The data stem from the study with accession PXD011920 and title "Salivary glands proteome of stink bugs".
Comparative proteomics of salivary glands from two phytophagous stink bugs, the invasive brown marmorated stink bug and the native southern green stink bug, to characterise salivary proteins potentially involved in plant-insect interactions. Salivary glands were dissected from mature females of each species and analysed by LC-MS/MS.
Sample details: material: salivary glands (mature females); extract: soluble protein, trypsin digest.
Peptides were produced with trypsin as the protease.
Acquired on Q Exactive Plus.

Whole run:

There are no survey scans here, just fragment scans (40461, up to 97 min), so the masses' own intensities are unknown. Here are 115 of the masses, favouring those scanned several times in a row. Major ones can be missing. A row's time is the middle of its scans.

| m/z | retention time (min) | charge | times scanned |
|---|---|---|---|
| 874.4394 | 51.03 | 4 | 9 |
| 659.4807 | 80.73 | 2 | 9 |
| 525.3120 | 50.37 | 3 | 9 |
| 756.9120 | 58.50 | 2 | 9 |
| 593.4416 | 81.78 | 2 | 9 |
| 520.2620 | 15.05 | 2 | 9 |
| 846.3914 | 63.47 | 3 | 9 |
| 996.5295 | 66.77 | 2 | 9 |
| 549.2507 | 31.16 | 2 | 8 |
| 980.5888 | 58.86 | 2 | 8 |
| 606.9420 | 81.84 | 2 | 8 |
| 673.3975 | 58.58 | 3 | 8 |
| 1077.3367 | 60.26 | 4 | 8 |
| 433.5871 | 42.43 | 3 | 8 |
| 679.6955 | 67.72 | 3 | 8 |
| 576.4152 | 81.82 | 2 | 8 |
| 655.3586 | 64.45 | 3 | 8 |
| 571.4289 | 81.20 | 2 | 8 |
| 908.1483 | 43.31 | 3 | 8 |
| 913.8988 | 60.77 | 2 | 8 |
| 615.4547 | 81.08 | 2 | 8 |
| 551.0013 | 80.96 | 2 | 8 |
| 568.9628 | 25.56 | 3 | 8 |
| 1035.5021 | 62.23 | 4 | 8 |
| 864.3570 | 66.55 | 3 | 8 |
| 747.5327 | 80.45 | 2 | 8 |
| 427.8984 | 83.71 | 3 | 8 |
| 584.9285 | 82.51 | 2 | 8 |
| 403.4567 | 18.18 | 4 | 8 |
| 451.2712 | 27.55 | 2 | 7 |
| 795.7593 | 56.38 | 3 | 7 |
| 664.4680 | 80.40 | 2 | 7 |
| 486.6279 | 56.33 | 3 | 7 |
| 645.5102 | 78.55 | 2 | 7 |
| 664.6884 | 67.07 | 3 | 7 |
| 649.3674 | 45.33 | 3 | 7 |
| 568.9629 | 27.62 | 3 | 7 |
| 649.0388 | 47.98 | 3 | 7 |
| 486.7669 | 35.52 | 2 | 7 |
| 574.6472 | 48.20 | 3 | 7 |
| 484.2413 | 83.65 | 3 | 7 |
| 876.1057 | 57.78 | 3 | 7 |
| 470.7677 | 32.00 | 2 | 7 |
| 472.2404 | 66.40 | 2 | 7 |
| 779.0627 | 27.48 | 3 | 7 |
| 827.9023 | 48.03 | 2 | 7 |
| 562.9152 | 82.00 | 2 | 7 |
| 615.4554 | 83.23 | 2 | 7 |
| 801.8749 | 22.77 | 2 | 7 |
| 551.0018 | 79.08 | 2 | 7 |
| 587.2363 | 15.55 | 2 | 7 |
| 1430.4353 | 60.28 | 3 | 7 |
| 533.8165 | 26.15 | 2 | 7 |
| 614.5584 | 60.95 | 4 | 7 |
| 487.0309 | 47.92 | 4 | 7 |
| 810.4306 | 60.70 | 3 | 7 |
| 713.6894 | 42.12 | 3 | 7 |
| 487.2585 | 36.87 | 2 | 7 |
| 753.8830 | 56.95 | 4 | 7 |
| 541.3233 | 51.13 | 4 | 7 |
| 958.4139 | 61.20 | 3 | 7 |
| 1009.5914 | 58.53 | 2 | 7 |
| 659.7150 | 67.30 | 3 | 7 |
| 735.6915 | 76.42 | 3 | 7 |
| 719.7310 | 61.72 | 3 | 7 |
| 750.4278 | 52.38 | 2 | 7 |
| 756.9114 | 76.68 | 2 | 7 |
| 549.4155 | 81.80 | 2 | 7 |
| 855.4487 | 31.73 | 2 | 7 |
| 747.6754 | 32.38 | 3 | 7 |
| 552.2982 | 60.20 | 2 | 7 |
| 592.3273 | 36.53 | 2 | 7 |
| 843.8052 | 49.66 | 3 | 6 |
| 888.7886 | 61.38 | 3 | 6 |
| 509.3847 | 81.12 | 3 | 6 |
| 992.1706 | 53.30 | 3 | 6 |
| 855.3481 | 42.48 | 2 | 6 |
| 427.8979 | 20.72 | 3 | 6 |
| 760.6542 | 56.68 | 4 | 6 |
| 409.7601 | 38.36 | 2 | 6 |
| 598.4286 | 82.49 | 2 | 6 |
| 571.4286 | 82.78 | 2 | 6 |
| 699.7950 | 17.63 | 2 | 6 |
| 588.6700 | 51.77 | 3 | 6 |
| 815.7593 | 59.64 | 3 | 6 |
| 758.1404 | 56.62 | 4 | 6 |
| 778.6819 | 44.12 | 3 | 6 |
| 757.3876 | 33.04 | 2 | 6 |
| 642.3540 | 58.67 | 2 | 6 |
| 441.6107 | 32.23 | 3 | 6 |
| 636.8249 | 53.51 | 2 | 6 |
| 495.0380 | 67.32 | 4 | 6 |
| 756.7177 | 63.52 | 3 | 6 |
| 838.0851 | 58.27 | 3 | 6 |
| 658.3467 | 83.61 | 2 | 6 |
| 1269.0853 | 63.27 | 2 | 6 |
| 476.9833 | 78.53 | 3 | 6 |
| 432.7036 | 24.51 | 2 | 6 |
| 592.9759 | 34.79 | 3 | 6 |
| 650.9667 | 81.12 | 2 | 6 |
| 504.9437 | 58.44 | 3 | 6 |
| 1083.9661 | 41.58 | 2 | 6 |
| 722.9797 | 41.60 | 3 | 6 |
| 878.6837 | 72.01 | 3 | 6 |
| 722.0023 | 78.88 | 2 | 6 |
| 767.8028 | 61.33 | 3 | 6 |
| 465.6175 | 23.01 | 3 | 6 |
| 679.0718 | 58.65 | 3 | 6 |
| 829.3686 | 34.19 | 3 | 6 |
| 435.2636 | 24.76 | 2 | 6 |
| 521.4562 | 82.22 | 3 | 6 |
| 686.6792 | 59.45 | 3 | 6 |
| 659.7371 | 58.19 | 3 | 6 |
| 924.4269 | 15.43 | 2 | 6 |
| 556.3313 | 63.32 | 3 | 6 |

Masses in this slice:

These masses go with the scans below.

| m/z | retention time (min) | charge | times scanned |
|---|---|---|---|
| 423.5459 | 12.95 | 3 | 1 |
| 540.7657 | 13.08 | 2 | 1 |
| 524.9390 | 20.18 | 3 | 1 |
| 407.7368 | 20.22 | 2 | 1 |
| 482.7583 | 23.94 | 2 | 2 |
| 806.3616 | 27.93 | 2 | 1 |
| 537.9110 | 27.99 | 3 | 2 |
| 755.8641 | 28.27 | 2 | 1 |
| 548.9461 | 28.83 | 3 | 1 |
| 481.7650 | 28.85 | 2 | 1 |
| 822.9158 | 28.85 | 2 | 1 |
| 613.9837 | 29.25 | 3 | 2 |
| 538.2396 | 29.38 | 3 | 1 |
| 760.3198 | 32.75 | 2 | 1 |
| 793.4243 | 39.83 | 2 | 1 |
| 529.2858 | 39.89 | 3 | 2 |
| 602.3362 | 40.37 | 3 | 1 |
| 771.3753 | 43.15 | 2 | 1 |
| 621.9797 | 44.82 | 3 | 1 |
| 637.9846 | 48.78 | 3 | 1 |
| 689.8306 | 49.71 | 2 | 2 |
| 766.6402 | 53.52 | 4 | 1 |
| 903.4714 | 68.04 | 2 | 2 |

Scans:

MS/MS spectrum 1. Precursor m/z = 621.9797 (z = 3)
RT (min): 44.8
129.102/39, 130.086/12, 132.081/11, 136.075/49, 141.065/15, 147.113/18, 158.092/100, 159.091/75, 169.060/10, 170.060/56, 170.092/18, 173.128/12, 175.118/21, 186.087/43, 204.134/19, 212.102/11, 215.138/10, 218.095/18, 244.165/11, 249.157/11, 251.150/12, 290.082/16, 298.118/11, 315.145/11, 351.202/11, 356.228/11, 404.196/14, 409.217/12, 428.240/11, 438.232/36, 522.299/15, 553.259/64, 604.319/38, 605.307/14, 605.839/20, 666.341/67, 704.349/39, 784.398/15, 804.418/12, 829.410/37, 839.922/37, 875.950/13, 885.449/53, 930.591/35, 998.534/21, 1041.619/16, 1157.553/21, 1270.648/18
Ion assignments:
* 147.113 = y1 +K
* 204.134 = y2 +G
* 351.202 = y3 +F
* 438.232 = y4 +S
* 553.259 = y5 +D
* 666.341 = y6 +I
* 829.410 = y7 +Y
* 1157.553 = y10 +AEQ
* 1270.648 = y11 +L
* 704.349 = y12++ +H
* 804.418 = y14++ +SL
* 839.922 = y15++ +A
* 186.087 = b2 +NA
* 129.102 = y1-H2O
* 130.086 = y1-NH3
* 169.060 = b2-NH3
* 158.092 = a2
* 251.150 = int. LH
* 409.217 = int. ASLH
* 136.075 = imm(Y)
Candidate: NAASLHLAEQYIDSFGK, probability 99%

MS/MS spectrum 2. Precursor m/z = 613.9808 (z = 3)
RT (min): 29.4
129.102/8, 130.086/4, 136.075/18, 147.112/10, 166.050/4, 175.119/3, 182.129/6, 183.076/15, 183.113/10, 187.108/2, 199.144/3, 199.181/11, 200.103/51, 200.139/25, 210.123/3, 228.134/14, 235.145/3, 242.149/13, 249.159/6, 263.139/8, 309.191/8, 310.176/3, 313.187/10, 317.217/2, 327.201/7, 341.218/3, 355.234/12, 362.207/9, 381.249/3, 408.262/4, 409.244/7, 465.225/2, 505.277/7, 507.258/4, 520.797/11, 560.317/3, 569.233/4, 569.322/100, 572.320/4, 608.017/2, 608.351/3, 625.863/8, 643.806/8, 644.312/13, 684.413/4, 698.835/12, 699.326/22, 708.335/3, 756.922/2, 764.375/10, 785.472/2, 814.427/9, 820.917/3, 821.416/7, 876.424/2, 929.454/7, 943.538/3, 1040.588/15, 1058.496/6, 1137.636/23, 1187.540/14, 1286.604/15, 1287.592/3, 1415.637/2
Ion assignments:
* 147.112 = y1 +K
* 507.258 = y4 +C[+57.0215]TV
* 644.312 = y5 +H
* 814.427 = y7 +GL
* 929.454 = y8 +D
* 465.225 = y8++
* 1058.496 = y9 +E
* 1187.540 = y10 +E
* 1286.604 = y11 +V
* 643.806 = y11++
* 764.375 = y13++ +IQ
* 820.917 = y14++ +I
* 200.103 = b2 +AQ
* 313.187 = b3 +I
* 129.102 = y1-H2O
* 130.086 = y1-NH3
* 698.835 = y12-H2O++
* 699.326 = y12-NH3++
* 876.424 = y15-NH3++
* 183.076 = b2-NH3
* 408.262 = b4-H2O
* 409.244 = b4-NH3
* 341.218 = int. IQV
* 355.234 = int. QII
Candidate: AQIIQVEEDGLHC[+57.0215]TVK, probability 99%

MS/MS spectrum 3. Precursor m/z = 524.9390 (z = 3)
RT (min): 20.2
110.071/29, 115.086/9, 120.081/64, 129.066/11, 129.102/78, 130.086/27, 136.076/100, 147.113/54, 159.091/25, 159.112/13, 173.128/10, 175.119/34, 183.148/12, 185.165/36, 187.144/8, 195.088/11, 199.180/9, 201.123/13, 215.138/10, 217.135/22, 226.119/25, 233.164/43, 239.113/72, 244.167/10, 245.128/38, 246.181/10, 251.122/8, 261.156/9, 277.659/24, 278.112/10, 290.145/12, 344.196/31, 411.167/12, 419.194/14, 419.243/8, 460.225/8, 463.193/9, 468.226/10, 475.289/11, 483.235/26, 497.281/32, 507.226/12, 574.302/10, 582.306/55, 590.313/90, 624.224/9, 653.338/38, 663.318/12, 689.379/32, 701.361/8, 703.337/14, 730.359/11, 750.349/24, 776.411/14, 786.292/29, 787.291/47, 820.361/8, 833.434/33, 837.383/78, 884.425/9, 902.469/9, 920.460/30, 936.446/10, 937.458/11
Ion assignments:
* 147.113 = y1 +K
* 246.181 = y2 +V
* 475.289 = y4 +QT
* 590.313 = y5 +D
* 689.379 = y6 +V
* 776.411 = y7 +S
* 833.434 = y8 +G
* 920.460 = y9 +S
* 239.113 = b2 +TH
* 483.235 = b4 +PF
* 582.306 = b5 +V
* 653.338 = b6 +A
* 884.425 = b9 +SGS
* 129.102 = y1-H2O
* 130.086 = y1-NH3
* 344.196 = int. PFV
* 110.071 = imm(H)
* 120.081 = imm(F)
Candidate: THPFVASGSVDQTVK, probability 99%

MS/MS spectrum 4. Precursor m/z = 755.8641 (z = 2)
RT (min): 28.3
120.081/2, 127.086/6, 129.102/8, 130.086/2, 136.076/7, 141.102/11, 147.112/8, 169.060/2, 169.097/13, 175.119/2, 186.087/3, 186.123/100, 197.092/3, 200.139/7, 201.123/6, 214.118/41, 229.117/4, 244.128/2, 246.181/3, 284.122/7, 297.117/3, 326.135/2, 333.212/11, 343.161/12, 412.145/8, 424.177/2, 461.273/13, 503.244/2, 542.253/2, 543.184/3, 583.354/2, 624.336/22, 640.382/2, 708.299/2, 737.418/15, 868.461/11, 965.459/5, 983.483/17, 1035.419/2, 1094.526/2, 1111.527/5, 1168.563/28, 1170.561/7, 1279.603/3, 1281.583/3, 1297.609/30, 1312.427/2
Ion assignments:
* 147.112 = y1 +K
* 246.181 = y2 +V
* 333.212 = y3 +S
* 461.273 = y4 +Q
* 624.336 = y5 +Y
* 737.418 = y6 +L
* 868.461 = y7 +M
* 983.483 = y8 +D
* 1168.563 = y10 +GQ
* 1297.609 = y11 +E
* 214.118 = b2 +NV
* 343.161 = b3 +E
* 129.102 = y1-H2O
* 130.086 = y1-NH3
* 1094.526 = y9-NH3
* 1279.603 = y11-H2O
* 197.092 = b2-NH3
* 326.135 = b3-NH3
* 186.123 = a2
* 186.087 = int. GQ
* 201.123 = int. VE-CO
* 229.117 = int. VE
* 136.076 = imm(Y)
Candidate: NVEGQDMLYQSVK, probability 99%

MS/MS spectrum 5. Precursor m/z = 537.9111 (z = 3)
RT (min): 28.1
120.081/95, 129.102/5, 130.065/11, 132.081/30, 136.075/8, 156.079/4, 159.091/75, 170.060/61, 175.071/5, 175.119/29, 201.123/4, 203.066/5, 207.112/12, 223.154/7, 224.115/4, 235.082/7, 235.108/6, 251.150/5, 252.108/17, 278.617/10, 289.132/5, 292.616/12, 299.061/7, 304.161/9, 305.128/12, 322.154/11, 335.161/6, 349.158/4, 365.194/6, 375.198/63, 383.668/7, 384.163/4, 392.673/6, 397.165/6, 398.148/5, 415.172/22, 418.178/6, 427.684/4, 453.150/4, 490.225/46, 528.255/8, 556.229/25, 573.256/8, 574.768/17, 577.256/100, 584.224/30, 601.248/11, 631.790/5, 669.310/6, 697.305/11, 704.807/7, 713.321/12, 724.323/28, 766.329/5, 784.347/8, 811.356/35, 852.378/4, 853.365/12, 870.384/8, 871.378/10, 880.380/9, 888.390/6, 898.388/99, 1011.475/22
Ion assignments:
* 175.119 = y1 +R
* 304.161 = y2 +E
* 375.198 = y3 +A
* 490.225 = y4 +D
* 577.256 = y5 +S
* 289.132 = y5++
* 724.323 = y6 +F
* 811.356 = y7 +S
* 898.388 = y8 +S
* 1011.475 = y9 +I
* 574.768 = y10++ +H
* 631.790 = y11++ +N
* 713.321 = y12++ +Y
* 601.248 = b4
* 888.390 = b7 +ISS
* 880.380 = y8-H2O
* 704.807 = y12-NH3++
* 584.224 = b4-NH3
* 292.616 = b4-NH3++
* 697.305 = b5-NH3
* 349.158 = b5-NH3++
* 784.347 = b6-NH3
* 392.673 = b6-NH3++
* 870.384 = b7-H2O
* 871.378 = b7-NH3
* 322.154 = a2
* 573.256 = a4
* 175.071 = int. SS
* 201.123 = int. IS
* 203.066 = int. SD
* 207.112 = int. SF-CO
* 223.154 = int. HI-CO
* 224.115 = int. NH-CO
* 235.108 = int. SF
* 251.150 = int. HI
* 252.108 = int. NH
* 365.194 = int. NHI
* 415.172 = int. YNH
* 528.255 = int. YNHI
* 120.081 = imm(F)
* 136.075 = imm(Y)
* 159.091 = imm(W)
Candidate: WYNHISSFSDAER, probability 99%

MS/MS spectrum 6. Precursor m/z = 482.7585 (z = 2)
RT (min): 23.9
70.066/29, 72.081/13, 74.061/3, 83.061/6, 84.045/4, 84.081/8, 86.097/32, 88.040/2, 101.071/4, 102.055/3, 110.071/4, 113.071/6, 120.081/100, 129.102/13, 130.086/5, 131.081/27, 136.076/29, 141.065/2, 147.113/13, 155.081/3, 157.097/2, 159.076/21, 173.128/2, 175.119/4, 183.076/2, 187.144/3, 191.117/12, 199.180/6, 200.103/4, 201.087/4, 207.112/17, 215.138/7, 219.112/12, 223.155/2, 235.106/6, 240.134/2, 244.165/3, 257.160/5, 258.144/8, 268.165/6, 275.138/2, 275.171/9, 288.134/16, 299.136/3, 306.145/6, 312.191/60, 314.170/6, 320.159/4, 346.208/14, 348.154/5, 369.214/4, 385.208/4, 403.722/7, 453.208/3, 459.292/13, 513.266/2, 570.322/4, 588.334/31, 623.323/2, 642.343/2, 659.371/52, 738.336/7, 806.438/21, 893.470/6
Ion assignments:
* 147.113 = y1 +K
* 275.171 = y2 +Q
* 346.208 = y3 +A
* 459.292 = y4 +L
* 588.334 = y5 +E
* 659.371 = y6 +A
* 806.438 = y7 +F
* 403.722 = y7++
* 893.470 = y8 +S
* 159.076 = b2 +AS
* 306.145 = b3 +F
* 129.102 = y1-H2O
* 130.086 = y1-NH3
* 257.160 = y2-H2O
* 258.144 = y2-NH3
* 570.322 = y5-H2O
* 642.343 = y6-NH3
* 141.065 = b2-H2O
* 288.134 = b3-H2O
* 131.081 = a2
* 183.076 = int. AE-H2O
* 191.117 = int. FA-CO
* 200.103 = int. AQ
* 201.087 = int. AE
* 207.112 = int. SF-CO
* 219.112 = int. FA
* 235.106 = int. SF
* 314.170 = int. AEL
* 348.154 = int. FAE
* 385.208 = int. AELA
* 84.045 = imm(E-H2O)
* 84.081 = imm(K-NH3)
* 86.097 = imm(L/I)
* 101.071 = imm(Q)
* 102.055 = imm(E)
* 120.081 = imm(F)
Candidate: ASFAELAQK, probability 99%

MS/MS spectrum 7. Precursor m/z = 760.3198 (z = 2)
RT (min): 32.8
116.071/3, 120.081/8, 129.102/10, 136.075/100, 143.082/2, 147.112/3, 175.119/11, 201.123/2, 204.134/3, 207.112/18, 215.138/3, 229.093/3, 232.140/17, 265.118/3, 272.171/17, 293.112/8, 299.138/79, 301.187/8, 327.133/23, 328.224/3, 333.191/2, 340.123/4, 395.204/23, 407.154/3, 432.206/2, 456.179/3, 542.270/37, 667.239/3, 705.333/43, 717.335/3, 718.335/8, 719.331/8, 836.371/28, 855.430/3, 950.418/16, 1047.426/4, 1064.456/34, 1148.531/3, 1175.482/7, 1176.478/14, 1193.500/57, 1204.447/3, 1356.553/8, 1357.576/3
Ion assignments:
* 175.119 = y1 +R
* 232.140 = y2 +G
* 395.204 = y3 +Y
* 542.270 = y4 +F
* 705.333 = y5 +Y
* 836.371 = y6 +M
* 950.418 = y7 +N
* 1064.456 = y8 +N
* 1193.500 = y9 +E
* 1356.553 = y10 +Y
* 327.133 = b2 +YY
* 456.179 = b3 +E
* 1047.426 = y8-NH3
* 1175.482 = y9-H2O
* 1176.478 = y9-NH3
* 667.239 = b5-NH3
* 299.138 = a2
* 229.093 = int. NN
* 265.118 = int. YE-CO
* 293.112 = int. YE
* 407.154 = int. YEN
* 120.081 = imm(F)
* 136.075 = imm(Y)
Candidate: YYENNMYFYGR, probability 99%

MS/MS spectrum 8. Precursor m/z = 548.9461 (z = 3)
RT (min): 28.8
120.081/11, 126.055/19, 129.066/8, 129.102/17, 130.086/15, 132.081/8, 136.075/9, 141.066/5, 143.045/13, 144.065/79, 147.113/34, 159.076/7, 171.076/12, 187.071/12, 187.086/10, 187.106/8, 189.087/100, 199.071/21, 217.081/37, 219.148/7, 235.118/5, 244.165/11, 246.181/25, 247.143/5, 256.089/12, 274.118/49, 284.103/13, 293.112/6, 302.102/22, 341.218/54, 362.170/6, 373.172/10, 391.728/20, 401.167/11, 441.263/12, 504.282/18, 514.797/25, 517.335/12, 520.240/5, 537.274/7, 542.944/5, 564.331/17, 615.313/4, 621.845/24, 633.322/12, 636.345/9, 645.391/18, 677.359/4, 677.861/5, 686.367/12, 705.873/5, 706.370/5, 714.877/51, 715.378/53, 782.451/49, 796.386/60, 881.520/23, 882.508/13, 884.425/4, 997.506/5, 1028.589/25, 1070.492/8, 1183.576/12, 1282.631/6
Ion assignments:
* 147.113 = y1 +K
* 246.181 = y2 +V
* 517.335 = y5 +SAI
* 645.391 = y6 +Q
* 782.451 = y7 +H
* 391.728 = y7++
* 881.520 = y8 +V
* 441.263 = y8++
* 1028.589 = y9 +F
* 514.797 = y9++
* 564.331 = y10++ +V
* 621.845 = y11++ +D
* 686.367 = y12++ +E
* 714.877 = y13++ +G
* 217.081 = b2 +DT
* 129.102 = y1-H2O
* 130.086 = y1-NH3
* 677.359 = y12-H2O++
* 705.873 = y13-H2O++
* 706.370 = y13-NH3++
* 199.071 = b2-H2O
* 256.089 = b3-H2O
* 189.087 = a2
* 542.944 = precursor-H2O+++
* 141.066 = int. TG-H2O
* 159.076 = int. TG
* 187.071 = int. GE
* 219.148 = int. VF-CO
* 247.143 = int. VF
* 362.170 = int. DVF
* 401.167 = int. GEDV
* 120.081 = imm(F)
* 677.861 = y12-H2O++ iso1
* 715.378 = y13++ iso1
Candidate: DTGEDVFVHQSAIVK, probability 99%
Probable co-eluting peptide: DWYEYPPK/2 at m/z 549.25, with y2 244.165, y3 341.218, y4 504.282, y5 633.322, y6 796.386

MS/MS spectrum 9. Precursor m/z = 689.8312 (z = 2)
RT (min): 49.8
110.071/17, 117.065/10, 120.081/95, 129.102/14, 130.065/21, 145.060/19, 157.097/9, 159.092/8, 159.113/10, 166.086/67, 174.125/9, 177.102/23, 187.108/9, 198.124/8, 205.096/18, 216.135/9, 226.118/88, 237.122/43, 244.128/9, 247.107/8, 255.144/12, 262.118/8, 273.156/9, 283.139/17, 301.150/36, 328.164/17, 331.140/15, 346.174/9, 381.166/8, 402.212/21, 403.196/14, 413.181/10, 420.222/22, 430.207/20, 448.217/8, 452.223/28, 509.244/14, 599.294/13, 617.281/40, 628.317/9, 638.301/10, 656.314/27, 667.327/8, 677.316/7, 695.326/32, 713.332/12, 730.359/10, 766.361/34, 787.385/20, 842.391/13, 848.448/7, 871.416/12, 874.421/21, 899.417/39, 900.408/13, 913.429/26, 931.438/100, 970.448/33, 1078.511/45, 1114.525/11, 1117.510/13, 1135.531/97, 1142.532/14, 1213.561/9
Ion assignments: none
Candidate: not identified

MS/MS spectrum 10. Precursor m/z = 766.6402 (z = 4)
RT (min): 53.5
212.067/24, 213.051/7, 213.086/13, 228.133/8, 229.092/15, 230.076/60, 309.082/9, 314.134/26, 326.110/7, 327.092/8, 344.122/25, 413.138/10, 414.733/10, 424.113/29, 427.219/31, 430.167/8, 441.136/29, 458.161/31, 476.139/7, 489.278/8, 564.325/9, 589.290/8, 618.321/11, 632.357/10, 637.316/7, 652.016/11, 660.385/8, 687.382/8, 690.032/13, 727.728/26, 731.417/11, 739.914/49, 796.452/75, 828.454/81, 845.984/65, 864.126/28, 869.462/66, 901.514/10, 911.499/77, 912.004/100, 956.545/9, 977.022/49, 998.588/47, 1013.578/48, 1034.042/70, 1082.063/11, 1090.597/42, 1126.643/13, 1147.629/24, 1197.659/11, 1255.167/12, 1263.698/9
Ion assignments:
* 489.278 = y4
* 618.321 = y5 +E
* 731.417 = y6 +L
* 828.454 = y7 +P
* 414.733 = y7++
* 956.545 = y8 +K
* 1013.578 = y9 +G
* 1126.643 = y10 +L
* 1263.698 = y11 +H
* 632.357 = y11++
* 739.914 = y13++ +SQ
* 796.452 = y14++ +L
* 845.984 = y15++ +V
* 564.325 = y15+++
* 911.499 = y16++ +M
* 977.022 = y17++ +M
* 1034.042 = y18++ +N
* 1090.597 = y19++ +L
* 1197.659 = y21++ +TL
* 1255.167 = y22++ +D
* 869.462 = y23+++ +P
* 230.076 = b2 +DN
* 344.122 = b3 +N
* 458.161 = b4 +N
* 687.382 = y12-H2O++
* 1082.063 = y19-NH3++
* 212.067 = b2-H2O
* 213.051 = b2-NH3
* 326.110 = b3-H2O
* 327.092 = b3-NH3
* 441.136 = b4-NH3
* 430.167 = a4
* 213.086 = int. PD
* 228.133 = int. LN
* 229.092 = int. NN
* 314.134 = int. PDT
* 427.219 = int. PDTL
* 912.004 = y16++ iso1
Candidate: DNNNPDTLLNMMVLSQHLGKPLEVTNR, probability 99%

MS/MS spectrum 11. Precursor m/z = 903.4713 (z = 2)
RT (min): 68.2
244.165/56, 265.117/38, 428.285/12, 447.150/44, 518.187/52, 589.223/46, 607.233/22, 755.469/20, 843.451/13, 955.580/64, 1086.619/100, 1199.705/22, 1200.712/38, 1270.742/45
Ion assignments:
* 244.165 = y2 +PK
* 428.285 = y4 +AL
* 755.469 = y7 +VLD
* 955.580 = y9 +SL
* 1086.619 = y10 +M
* 1199.705 = y11 +I
* 1270.742 = y12 +A
* 607.233 = b6
* 447.150 = b4-H2O
* 518.187 = b5-H2O
* 589.223 = b6-H2O
* 265.117 = a2
Candidate: EYGDAAIMSLVLDALPK, probability 90%

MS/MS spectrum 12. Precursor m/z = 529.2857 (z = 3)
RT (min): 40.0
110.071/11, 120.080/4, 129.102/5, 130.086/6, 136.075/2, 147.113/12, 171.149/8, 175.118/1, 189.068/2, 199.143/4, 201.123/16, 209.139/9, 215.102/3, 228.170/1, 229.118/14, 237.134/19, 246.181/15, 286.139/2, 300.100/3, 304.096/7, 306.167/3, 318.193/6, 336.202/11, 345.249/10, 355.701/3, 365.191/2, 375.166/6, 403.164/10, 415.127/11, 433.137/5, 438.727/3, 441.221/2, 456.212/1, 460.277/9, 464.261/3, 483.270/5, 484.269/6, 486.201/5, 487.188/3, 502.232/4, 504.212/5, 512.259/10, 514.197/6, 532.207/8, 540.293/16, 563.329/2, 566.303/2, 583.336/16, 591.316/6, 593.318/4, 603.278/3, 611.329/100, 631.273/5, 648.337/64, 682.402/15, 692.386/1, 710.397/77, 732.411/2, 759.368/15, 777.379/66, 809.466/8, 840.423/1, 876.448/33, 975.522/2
Ion assignments:
* 147.113 = y1 +K
* 246.181 = y2 +V
* 345.249 = y3 +V
* 460.277 = y4 +D
* 591.316 = y5 +M
* 648.337 = y6 +G
* 777.379 = y7 +E
* 876.448 = y8 +V
* 438.727 = y8++
* 975.522 = y9 +V
* 237.134 = b2 +HV
* 336.202 = b3 +V
* 483.270 = b4 +F
* 540.293 = b5 +G
* 611.329 = b6 +A
* 306.167 = b6++
* 710.397 = b7 +V
* 355.701 = b7++
* 809.466 = b8 +V
* 129.102 = y1-H2O
* 130.086 = y1-NH3
* 228.170 = y2-H2O
* 759.368 = y7-H2O
* 318.193 = b3-H2O
* 593.318 = b6-H2O
* 692.386 = b7-H2O
* 209.139 = a2
* 583.336 = a6
* 682.402 = a7
* 171.149 = int. VV-CO
* 189.068 = int. GM
* 199.143 = int. VV
* 201.123 = int. VE-CO
* 215.102 = int. DV
* 229.118 = int. VE
* 286.139 = int. VEG
* 304.096 = int. GMD
* 403.164 = int. GMDV
* 433.137 = int. EGMD
* 110.071 = imm(H)
* 120.080 = imm(F)
Candidate: HVVFGAVVEGMDVVK, probability 99%

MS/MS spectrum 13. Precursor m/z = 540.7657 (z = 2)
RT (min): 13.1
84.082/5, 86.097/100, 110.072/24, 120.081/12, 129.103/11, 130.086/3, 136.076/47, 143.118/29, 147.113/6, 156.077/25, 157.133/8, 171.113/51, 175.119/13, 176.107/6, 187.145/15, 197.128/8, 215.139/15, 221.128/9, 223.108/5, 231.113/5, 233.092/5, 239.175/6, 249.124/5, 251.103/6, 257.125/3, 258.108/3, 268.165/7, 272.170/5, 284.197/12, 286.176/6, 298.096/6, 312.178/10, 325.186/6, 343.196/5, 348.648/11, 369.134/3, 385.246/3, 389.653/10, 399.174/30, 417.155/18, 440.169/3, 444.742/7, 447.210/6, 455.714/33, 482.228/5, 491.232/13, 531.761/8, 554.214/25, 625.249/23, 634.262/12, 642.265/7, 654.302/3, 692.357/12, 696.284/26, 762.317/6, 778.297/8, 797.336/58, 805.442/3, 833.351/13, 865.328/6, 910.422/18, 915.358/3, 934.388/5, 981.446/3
Ion assignments:
* 156.077 = y1 +H
* 257.125 = y2 +T
* 417.155 = y3 +C[+57.0215]
* 554.214 = y4 +H
* 625.249 = y5 +A
* 696.284 = y6 +A
* 348.648 = y6++
* 797.336 = y7 +T
* 399.174 = y7++
* 910.422 = y8 +I
* 455.714 = y8++
* 491.232 = y9++ +A
* 171.113 = b2 +VA
* 284.197 = b3 +I
* 385.246 = b4 +T
* 482.228 = y9-H2O++
* 143.118 = a2
* 531.761 = precursor-H2O++
* 187.145 = int. IT-CO
* 197.128 = int. IT-H2O
* 215.139 = int. IT
* 268.165 = int. AIT-H2O
* 286.176 = int. AIT
* 298.096 = int. HC[+57.0215]
* 369.134 = int. AHC[+57.0215]
* 440.169 = int. AAHC[+57.0215]
* 86.097 = imm(L/I)
* 110.072 = imm(H)
Candidate: VAITAAHC[+57.0215]TH, probability 99%

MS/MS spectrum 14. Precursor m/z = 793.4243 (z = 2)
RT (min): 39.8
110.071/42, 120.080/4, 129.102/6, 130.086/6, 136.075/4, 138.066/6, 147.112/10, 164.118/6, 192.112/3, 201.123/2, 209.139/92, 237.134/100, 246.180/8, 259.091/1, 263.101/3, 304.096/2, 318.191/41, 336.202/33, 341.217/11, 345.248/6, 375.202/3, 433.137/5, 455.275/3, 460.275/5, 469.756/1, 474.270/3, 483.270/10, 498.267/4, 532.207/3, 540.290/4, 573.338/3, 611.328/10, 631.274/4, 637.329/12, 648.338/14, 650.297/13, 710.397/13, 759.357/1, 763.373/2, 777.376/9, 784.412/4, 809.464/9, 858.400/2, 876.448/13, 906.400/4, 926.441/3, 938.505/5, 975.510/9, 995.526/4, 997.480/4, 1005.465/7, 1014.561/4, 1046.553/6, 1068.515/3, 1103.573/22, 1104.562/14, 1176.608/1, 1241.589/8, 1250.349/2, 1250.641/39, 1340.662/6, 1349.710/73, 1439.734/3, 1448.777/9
Same neutral mass as scan 12, in a different charge state and at about the same time. The peaks in common include that scan's y1, y2, y3, y4, y6, y7, y8 and y9.
Ion assignments:
* 147.112 = y1 +K
* 246.180 = y2 +V
* 345.248 = y3 +V
* 460.275 = y4 +D
* 648.338 = y6 +GM
* 777.376 = y7 +E
* 876.448 = y8 +V
* 975.510 = y9 +V
* 1046.553 = y10 +A
* 1103.573 = y11 +G
* 1250.641 = y12 +F
* 1349.710 = y13 +V
* 1448.777 = y14 +V
* 237.134 = b2 +HV
* 336.202 = b3 +V
* 483.270 = b4 +F
* 540.290 = b5 +G
* 611.328 = b6 +A
* 710.397 = b7 +V
* 809.464 = b8 +V
* 938.505 = b9 +E
* 469.756 = b9++
* 995.526 = b10 +G
* 498.267 = b10++
* 1241.589 = b12 +MD
* 1340.662 = b13 +V
* 1439.734 = b14 +V
* 129.102 = y1-H2O
* 130.086 = y1-NH3
* 318.191 = b3-H2O
* 209.139 = a2
* 455.275 = a4
* 784.412 = precursor-H2O++
* 304.096 = int. GMD
* 375.202 = int. VFGA
* 433.137 = int. EGMD
* 110.071 = imm(H)
* 120.080 = imm(F)
Candidate: HVVFGAVVEGMDVVK, probability 99%
Probable co-eluting peptide: FDAGEAAYIPGMSMK/2 at m/z 794.36, with b2 263.101, y6 650.297, y8 926.441, y9 997.480, y10 1068.515

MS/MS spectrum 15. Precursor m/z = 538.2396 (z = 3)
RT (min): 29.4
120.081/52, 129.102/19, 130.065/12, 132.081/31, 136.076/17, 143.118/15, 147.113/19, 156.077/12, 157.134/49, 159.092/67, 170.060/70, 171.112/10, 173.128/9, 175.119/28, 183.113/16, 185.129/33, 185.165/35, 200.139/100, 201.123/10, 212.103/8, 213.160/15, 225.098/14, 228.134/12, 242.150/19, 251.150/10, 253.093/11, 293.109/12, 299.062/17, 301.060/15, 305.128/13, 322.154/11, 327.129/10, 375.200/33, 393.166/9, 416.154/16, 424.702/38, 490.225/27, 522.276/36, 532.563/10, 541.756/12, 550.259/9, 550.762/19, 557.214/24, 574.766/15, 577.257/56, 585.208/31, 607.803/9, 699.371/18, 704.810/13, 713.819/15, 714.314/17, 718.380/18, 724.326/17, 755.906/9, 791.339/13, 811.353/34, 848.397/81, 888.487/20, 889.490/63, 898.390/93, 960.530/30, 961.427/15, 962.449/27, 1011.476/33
Against scan 5, this peptide measures about 0.99 Da heavier. Recurring here: that scan's y3, y4, y5, y6, y7, y8, y9 and y10++. Shifted by that mass, divided by the ion's charge: scan 5's y12++ to 713.819.
Ion assignments:
* 175.119 = y1 +R
* 375.200 = y3 +AE
* 490.225 = y4 +D
* 577.257 = y5 +S
* 724.326 = y6 +F
* 811.353 = y7 +S
* 898.390 = y8 +S
* 1011.476 = y9 +I
* 574.766 = y10++ +H
* 713.819 = y12++ +YN[+0.9840]
* 704.810 = y12-H2O++
* 585.208 = b4-NH3
* 293.109 = b4-NH3++
* 393.166 = b6-NH3++
* 322.154 = a2
* 532.563 = precursor-NH3+++
* 416.154 = int. YN[+0.9840]H
* 120.081 = imm(F)
* 136.076 = imm(Y)
* 159.092 = imm(W)
Candidate: WYN[+0.9840]HISSFSDAER, probability 95%

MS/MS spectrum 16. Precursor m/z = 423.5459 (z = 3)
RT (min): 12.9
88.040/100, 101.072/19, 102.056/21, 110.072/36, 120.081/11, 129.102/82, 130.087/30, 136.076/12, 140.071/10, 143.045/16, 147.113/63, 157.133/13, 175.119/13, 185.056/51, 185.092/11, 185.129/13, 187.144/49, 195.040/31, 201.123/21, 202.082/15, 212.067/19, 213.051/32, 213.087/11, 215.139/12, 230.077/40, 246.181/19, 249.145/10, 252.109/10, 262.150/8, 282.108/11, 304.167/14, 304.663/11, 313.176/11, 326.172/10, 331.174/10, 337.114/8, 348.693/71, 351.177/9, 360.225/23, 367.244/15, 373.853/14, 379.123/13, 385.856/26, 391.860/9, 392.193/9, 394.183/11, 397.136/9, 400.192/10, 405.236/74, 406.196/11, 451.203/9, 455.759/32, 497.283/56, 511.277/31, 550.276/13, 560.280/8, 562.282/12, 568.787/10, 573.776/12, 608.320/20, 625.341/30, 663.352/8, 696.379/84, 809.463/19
Ion assignments:
* 147.113 = y1 +K
* 246.181 = y2 +V
* 360.225 = y3 +N
* 497.283 = y4 +H
* 249.145 = y4++
* 625.341 = y5 +Q
* 313.176 = y5++
* 696.379 = y6 +A
* 348.693 = y6++
* 809.463 = y7 +L
* 405.236 = y7++
* 455.759 = y8++ +T
* 230.077 = b2 +DN
* 129.102 = y1-H2O
* 130.087 = y1-NH3
* 608.320 = y5-NH3
* 304.663 = y5-NH3++
* 511.277 = y9-H2O++
* 568.787 = y10-NH3++
* 212.067 = b2-H2O
* 213.051 = b2-NH3
* 88.040 = a1
* 202.082 = a2
* 157.133 = int. LA-CO
* 185.129 = int. LA
* 187.144 = int. TL-CO
* 215.139 = int. TL
* 252.109 = int. HN
* 351.177 = int. HNV
* 451.203 = int. AQHN
* 101.072 = imm(Q)
* 102.056 = imm(E)
* 110.072 = imm(H)
Candidate: DNETLAQHNVK, probability 99%

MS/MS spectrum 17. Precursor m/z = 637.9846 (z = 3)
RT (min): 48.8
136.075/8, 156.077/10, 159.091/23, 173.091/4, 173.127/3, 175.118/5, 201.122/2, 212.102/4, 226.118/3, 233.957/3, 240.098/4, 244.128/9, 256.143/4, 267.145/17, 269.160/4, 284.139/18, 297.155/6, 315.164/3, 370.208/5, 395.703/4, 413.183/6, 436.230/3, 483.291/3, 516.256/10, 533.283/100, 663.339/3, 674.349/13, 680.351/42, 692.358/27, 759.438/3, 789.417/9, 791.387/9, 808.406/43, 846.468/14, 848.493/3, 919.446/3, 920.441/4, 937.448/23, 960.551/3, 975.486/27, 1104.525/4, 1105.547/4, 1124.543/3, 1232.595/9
Ion assignments:
* 175.118 = y1 +R
* 436.230 = y3 +NF
* 533.283 = y4 +P
* 267.145 = y4++
* 680.351 = y5 +F
* 808.406 = y6 +Q
* 937.448 = y7 +E
* 692.358 = b6
* 789.417 = b7 +P
* 975.486 = b8 +W
* 1104.525 = b9 +E
* 1232.595 = b10 +Q
* 516.256 = y4-NH3
* 791.387 = y6-NH3
* 919.446 = y7-H2O
* 674.349 = b6-H2O
* 173.127 = int. LS-CO
* 201.122 = int. LS
* 212.102 = int. PN
* 256.143 = int. PW-CO
* 284.139 = int. PW
* 413.183 = int. PWE
* 159.091 = imm(W)
* 920.441 = y7-H2O iso1
Candidate: KFELSSPWEQFPNFR, probability 99%

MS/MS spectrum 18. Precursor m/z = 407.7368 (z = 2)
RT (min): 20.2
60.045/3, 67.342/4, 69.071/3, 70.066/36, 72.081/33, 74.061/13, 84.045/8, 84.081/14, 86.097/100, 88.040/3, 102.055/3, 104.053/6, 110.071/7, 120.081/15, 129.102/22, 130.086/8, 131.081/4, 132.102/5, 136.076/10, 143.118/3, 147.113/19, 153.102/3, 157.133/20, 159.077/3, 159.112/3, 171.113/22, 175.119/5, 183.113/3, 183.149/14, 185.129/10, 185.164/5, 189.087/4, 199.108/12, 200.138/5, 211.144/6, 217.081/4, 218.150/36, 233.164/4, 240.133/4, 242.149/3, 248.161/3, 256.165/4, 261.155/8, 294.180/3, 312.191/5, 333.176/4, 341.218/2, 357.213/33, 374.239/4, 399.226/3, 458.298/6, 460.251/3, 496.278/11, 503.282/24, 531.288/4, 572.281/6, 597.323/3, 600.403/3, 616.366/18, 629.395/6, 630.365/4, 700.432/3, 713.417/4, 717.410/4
Ion assignments:
* 147.113 = y1 +K
* 218.150 = y2 +A
* 333.176 = y3 +D
* 503.282 = y5 +GL
* 616.366 = y6 +L
* 713.417 = y7 +P
* 357.213 = y7++
* 199.108 = b2 +TP
* 312.191 = b3 +L
* 597.323 = b6 +GLD
* 129.102 = y1-H2O
* 130.086 = y1-NH3
* 200.138 = y2-H2O
* 294.180 = b3-H2O
* 74.061 = a1
* 171.113 = a2
* 399.226 = precursor-NH3++
* 183.149 = int. PL-CO
* 211.144 = int. PL
* 496.278 = int. PLGLD
* 70.066 = imm(P)
* 84.081 = imm(K-NH3)
* 86.097 = imm(L/I)
* 88.040 = imm(D)
Candidate: TPLGLDAK, probability 99%

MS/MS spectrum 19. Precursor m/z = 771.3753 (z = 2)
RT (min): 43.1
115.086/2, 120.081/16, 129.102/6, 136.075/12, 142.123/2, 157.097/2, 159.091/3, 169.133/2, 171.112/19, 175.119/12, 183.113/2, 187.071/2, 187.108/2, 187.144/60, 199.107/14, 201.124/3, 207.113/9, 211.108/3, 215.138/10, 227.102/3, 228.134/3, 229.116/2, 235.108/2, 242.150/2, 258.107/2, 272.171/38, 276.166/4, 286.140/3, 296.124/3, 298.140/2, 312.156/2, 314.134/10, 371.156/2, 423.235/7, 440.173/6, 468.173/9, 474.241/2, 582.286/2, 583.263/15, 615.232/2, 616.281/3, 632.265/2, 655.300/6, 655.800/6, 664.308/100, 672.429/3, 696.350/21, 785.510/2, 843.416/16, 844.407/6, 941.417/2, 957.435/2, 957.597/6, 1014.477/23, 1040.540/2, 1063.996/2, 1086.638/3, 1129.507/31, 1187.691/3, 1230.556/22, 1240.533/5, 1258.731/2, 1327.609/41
Ion assignments:
* 175.119 = y1 +R
* 276.166 = y2 +T
* 423.235 = y3 +F
* 583.263 = y4 +C[+57.0215]
* 696.350 = y5 +L
* 843.416 = y6 +F
* 1014.477 = y8 +GN
* 1129.507 = y9 +D
* 1230.556 = y10 +T
* 1327.609 = y11 +P
* 664.308 = y11++
* 215.138 = b2 +TI
* 655.300 = y11-H2O++
* 655.800 = y11-NH3++
* 187.144 = a2
* 171.112 = int. PT-CO
* 199.107 = int. PT
* 296.124 = int. PTD-H2O
* 314.134 = int. PTD
* 371.156 = int. PTDG
* 632.265 = int. PTDGNF
* 120.081 = imm(F)
Candidate: TIPTDGNFLC[+57.0215]FTR, probability 99%

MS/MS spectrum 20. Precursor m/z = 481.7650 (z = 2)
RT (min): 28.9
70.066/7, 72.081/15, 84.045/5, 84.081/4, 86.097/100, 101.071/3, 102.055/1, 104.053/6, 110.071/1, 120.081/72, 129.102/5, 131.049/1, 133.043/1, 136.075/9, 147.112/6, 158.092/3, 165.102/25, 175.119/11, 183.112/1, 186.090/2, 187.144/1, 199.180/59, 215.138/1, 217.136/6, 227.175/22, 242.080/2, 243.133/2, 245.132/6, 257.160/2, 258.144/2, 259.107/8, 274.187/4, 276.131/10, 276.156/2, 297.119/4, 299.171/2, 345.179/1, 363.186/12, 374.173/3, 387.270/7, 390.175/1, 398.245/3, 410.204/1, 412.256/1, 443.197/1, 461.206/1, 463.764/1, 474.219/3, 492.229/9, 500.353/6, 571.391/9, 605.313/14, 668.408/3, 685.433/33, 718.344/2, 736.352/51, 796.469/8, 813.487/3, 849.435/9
Ion assignments:
* 147.112 = y1 +K
* 276.156 = y2 +E
* 363.186 = y3 +S
* 492.229 = y4 +E
* 605.313 = y5 +L
* 736.352 = y6 +M
* 849.435 = y7 +L
* 227.175 = b2 +LL
* 129.102 = y1-H2O
* 258.144 = y2-H2O
* 345.179 = y3-H2O
* 474.219 = y4-H2O
* 718.344 = y6-H2O
* 199.180 = a2
* 215.138 = int. LE-CO
* 217.136 = int. LM-CO
* 243.133 = int. LE
* 245.132 = int. LM
* 374.173 = int. MLE
* 461.206 = int. MLES
* 84.045 = imm(E-H2O)
* 84.081 = imm(K-NH3)
* 86.097 = imm(L/I)
* 102.055 = imm(E)
* 104.053 = imm(M)
Candidate: LLMLESEK, probability 99%

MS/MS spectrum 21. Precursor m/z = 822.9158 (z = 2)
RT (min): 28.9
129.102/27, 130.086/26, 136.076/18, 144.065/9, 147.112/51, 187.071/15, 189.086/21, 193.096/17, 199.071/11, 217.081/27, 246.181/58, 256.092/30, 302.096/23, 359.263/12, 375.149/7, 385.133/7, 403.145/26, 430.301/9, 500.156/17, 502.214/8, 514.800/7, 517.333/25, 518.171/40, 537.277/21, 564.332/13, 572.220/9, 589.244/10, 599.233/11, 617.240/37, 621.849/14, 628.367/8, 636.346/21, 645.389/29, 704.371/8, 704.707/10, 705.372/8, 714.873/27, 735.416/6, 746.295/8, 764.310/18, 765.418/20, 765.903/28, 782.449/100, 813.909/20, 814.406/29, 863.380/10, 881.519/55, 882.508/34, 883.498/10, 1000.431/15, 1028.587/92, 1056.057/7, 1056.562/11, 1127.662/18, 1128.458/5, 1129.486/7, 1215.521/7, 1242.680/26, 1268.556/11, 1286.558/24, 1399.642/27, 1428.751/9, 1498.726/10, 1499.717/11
Same neutral mass as scan 8, in a different charge state and at about the same time. Recurring here: scan 8's y6, y7, y8, y9, y9++, y10++, y11++ and y13++.
Ion assignments:
* 147.112 = y1 +K
* 246.181 = y2 +V
* 359.263 = y3 +I
* 430.301 = y4 +A
* 517.333 = y5 +S
* 645.389 = y6 +Q
* 782.449 = y7 +H
* 881.519 = y8 +V
* 1028.587 = y9 +F
* 514.800 = y9++
* 1127.662 = y10 +V
* 564.332 = y10++
* 1242.680 = y11 +D
* 621.849 = y11++
* 1428.751 = y13 +GE
* 714.873 = y13++
* 217.081 = b2 +DT
* 403.145 = b4 +GE
* 518.171 = b5 +D
* 617.240 = b6 +V
* 764.310 = b7 +F
* 863.380 = b8 +V
* 1000.431 = b9 +H
* 1215.521 = b11 +QS
* 1286.558 = b12 +A
* 1399.642 = b13 +I
* 1498.726 = b14 +V
* 129.102 = y1-H2O
* 130.086 = y1-NH3
* 628.367 = y6-NH3
* 765.418 = y7-NH3
* 199.071 = b2-H2O
* 256.092 = b3-H2O
* 385.133 = b4-H2O
* 500.156 = b5-H2O
* 599.233 = b6-H2O
* 746.295 = b7-H2O
* 1268.556 = b12-H2O
* 189.086 = a2
* 375.149 = a4
* 589.244 = a6
* 813.909 = precursor-H2O++
* 814.406 = precursor-NH3++
* 187.071 = int. GE
* 302.096 = int. GED
* 1499.717 = b14 iso1
Candidate: DTGEDVFVHQSAIVK, probability 99%

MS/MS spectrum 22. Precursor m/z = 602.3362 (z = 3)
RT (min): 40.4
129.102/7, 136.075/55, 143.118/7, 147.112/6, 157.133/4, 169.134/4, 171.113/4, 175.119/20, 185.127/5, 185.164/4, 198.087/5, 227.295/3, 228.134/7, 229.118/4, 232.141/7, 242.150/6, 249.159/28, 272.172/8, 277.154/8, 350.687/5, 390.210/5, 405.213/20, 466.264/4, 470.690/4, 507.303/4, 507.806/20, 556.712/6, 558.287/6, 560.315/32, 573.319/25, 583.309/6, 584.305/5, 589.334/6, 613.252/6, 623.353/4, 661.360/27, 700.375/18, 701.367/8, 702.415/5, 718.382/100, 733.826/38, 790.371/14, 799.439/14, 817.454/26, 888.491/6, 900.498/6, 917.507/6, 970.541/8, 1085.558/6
Ion assignments:
* 175.119 = y1 +R
* 390.210 = y3 +NT
* 560.315 = y5 +GL
* 661.360 = y6 +T
* 718.382 = y7 +G
* 817.454 = y8 +V
* 888.491 = y9 +A
* 277.154 = b2 +LY
* 405.213 = b3 +Q
* 589.334 = b5 +LA
* 702.415 = b6 +L
* 917.507 = b9 +GGT
* 700.375 = y7-H2O
* 350.687 = y7-H2O++
* 1085.558 = y12-H2O
* 799.439 = b8-NH3
* 970.541 = b10-H2O
* 249.159 = a2
* 143.118 = int. LG-CO
* 157.133 = int. LA-CO
* 171.113 = int. LG
* 185.127 = int. LA
* 228.134 = int. LN
* 242.150 = int. QL
* 136.075 = imm(Y)
Candidate: LYQLALGGTAVGTGLNTR, probability 99%

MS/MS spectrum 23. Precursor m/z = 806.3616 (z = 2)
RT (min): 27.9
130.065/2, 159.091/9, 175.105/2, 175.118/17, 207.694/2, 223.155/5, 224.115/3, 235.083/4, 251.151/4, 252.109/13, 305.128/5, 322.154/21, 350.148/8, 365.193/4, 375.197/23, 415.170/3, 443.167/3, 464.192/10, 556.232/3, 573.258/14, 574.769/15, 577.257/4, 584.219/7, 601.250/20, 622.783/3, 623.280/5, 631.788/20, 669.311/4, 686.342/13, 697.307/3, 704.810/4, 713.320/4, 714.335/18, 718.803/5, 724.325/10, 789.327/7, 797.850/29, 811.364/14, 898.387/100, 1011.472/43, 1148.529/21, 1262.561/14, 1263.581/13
Same neutral mass as scan 5, in a different charge state and at about the same time. Recurring here: that scan's y5, y6, y7, y8, y9, y10++, y11++ and y12++.
Ion assignments:
* 175.118 = y1 +R
* 375.197 = y3 +AE
* 577.257 = y5 +SD
* 724.325 = y6 +F
* 811.364 = y7 +S
* 898.387 = y8 +S
* 1011.472 = y9 +I
* 1148.529 = y10 +H
* 574.769 = y10++
* 1262.561 = y11 +N
* 631.788 = y11++
* 713.320 = y12++ +Y
* 350.148 = b2 +WY
* 464.192 = b3 +N
* 601.250 = b4 +H
* 714.335 = b5 +I
* 622.783 = y11-H2O++
* 623.280 = y11-NH3++
* 704.810 = y12-NH3++
* 584.219 = b4-NH3
* 697.307 = b5-NH3
* 322.154 = a2
* 573.258 = a4
* 686.342 = a5
* 797.850 = precursor-NH3++
* 223.155 = int. HI-CO
* 224.115 = int. NH-CO
* 251.151 = int. HI
* 252.109 = int. NH
* 365.193 = int. NHI
* 415.170 = int. YNH
* 159.091 = imm(W)
Candidate: WYNHISSFSDAER, probability 99%

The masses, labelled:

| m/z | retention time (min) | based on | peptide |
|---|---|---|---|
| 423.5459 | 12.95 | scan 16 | DNETLAQHNVK |
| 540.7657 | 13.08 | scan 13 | VAITAAHC[+57.0215]TH |
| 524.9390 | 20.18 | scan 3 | THPFVASGSVDQTVK |
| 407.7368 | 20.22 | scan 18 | TPLGLDAK |
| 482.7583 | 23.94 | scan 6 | ASFAELAQK |
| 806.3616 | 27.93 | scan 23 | WYNHISSFSDAER |
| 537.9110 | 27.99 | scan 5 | WYNHISSFSDAER |
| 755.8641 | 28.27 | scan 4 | NVEGQDMLYQSVK |
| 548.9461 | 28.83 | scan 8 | DTGEDVFVHQSAIVK |
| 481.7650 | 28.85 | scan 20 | LLMLESEK |
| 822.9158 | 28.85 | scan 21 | DTGEDVFVHQSAIVK |
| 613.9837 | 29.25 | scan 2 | AQIIQVEEDGLHC[+57.0215]TVK |
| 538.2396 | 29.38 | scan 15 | WYN[+0.9840]HISSFSDAER |
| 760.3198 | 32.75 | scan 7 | YYENNMYFYGR |
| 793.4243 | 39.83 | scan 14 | HVVFGAVVEGMDVVK |
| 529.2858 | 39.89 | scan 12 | HVVFGAVVEGMDVVK |
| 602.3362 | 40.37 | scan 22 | LYQLALGGTAVGTGLNTR |
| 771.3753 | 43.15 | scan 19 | TIPTDGNFLC[+57.0215]FTR |
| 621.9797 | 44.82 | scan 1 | NAASLHLAEQYIDSFGK |
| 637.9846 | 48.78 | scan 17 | KFELSSPWEQFPNFR |
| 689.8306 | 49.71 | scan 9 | unknown |
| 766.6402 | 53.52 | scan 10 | DNNNPDTLLNMMVLSQHLGKPLEVTNR |
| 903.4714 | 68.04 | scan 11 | EYGDAAIMSLVLDALPK |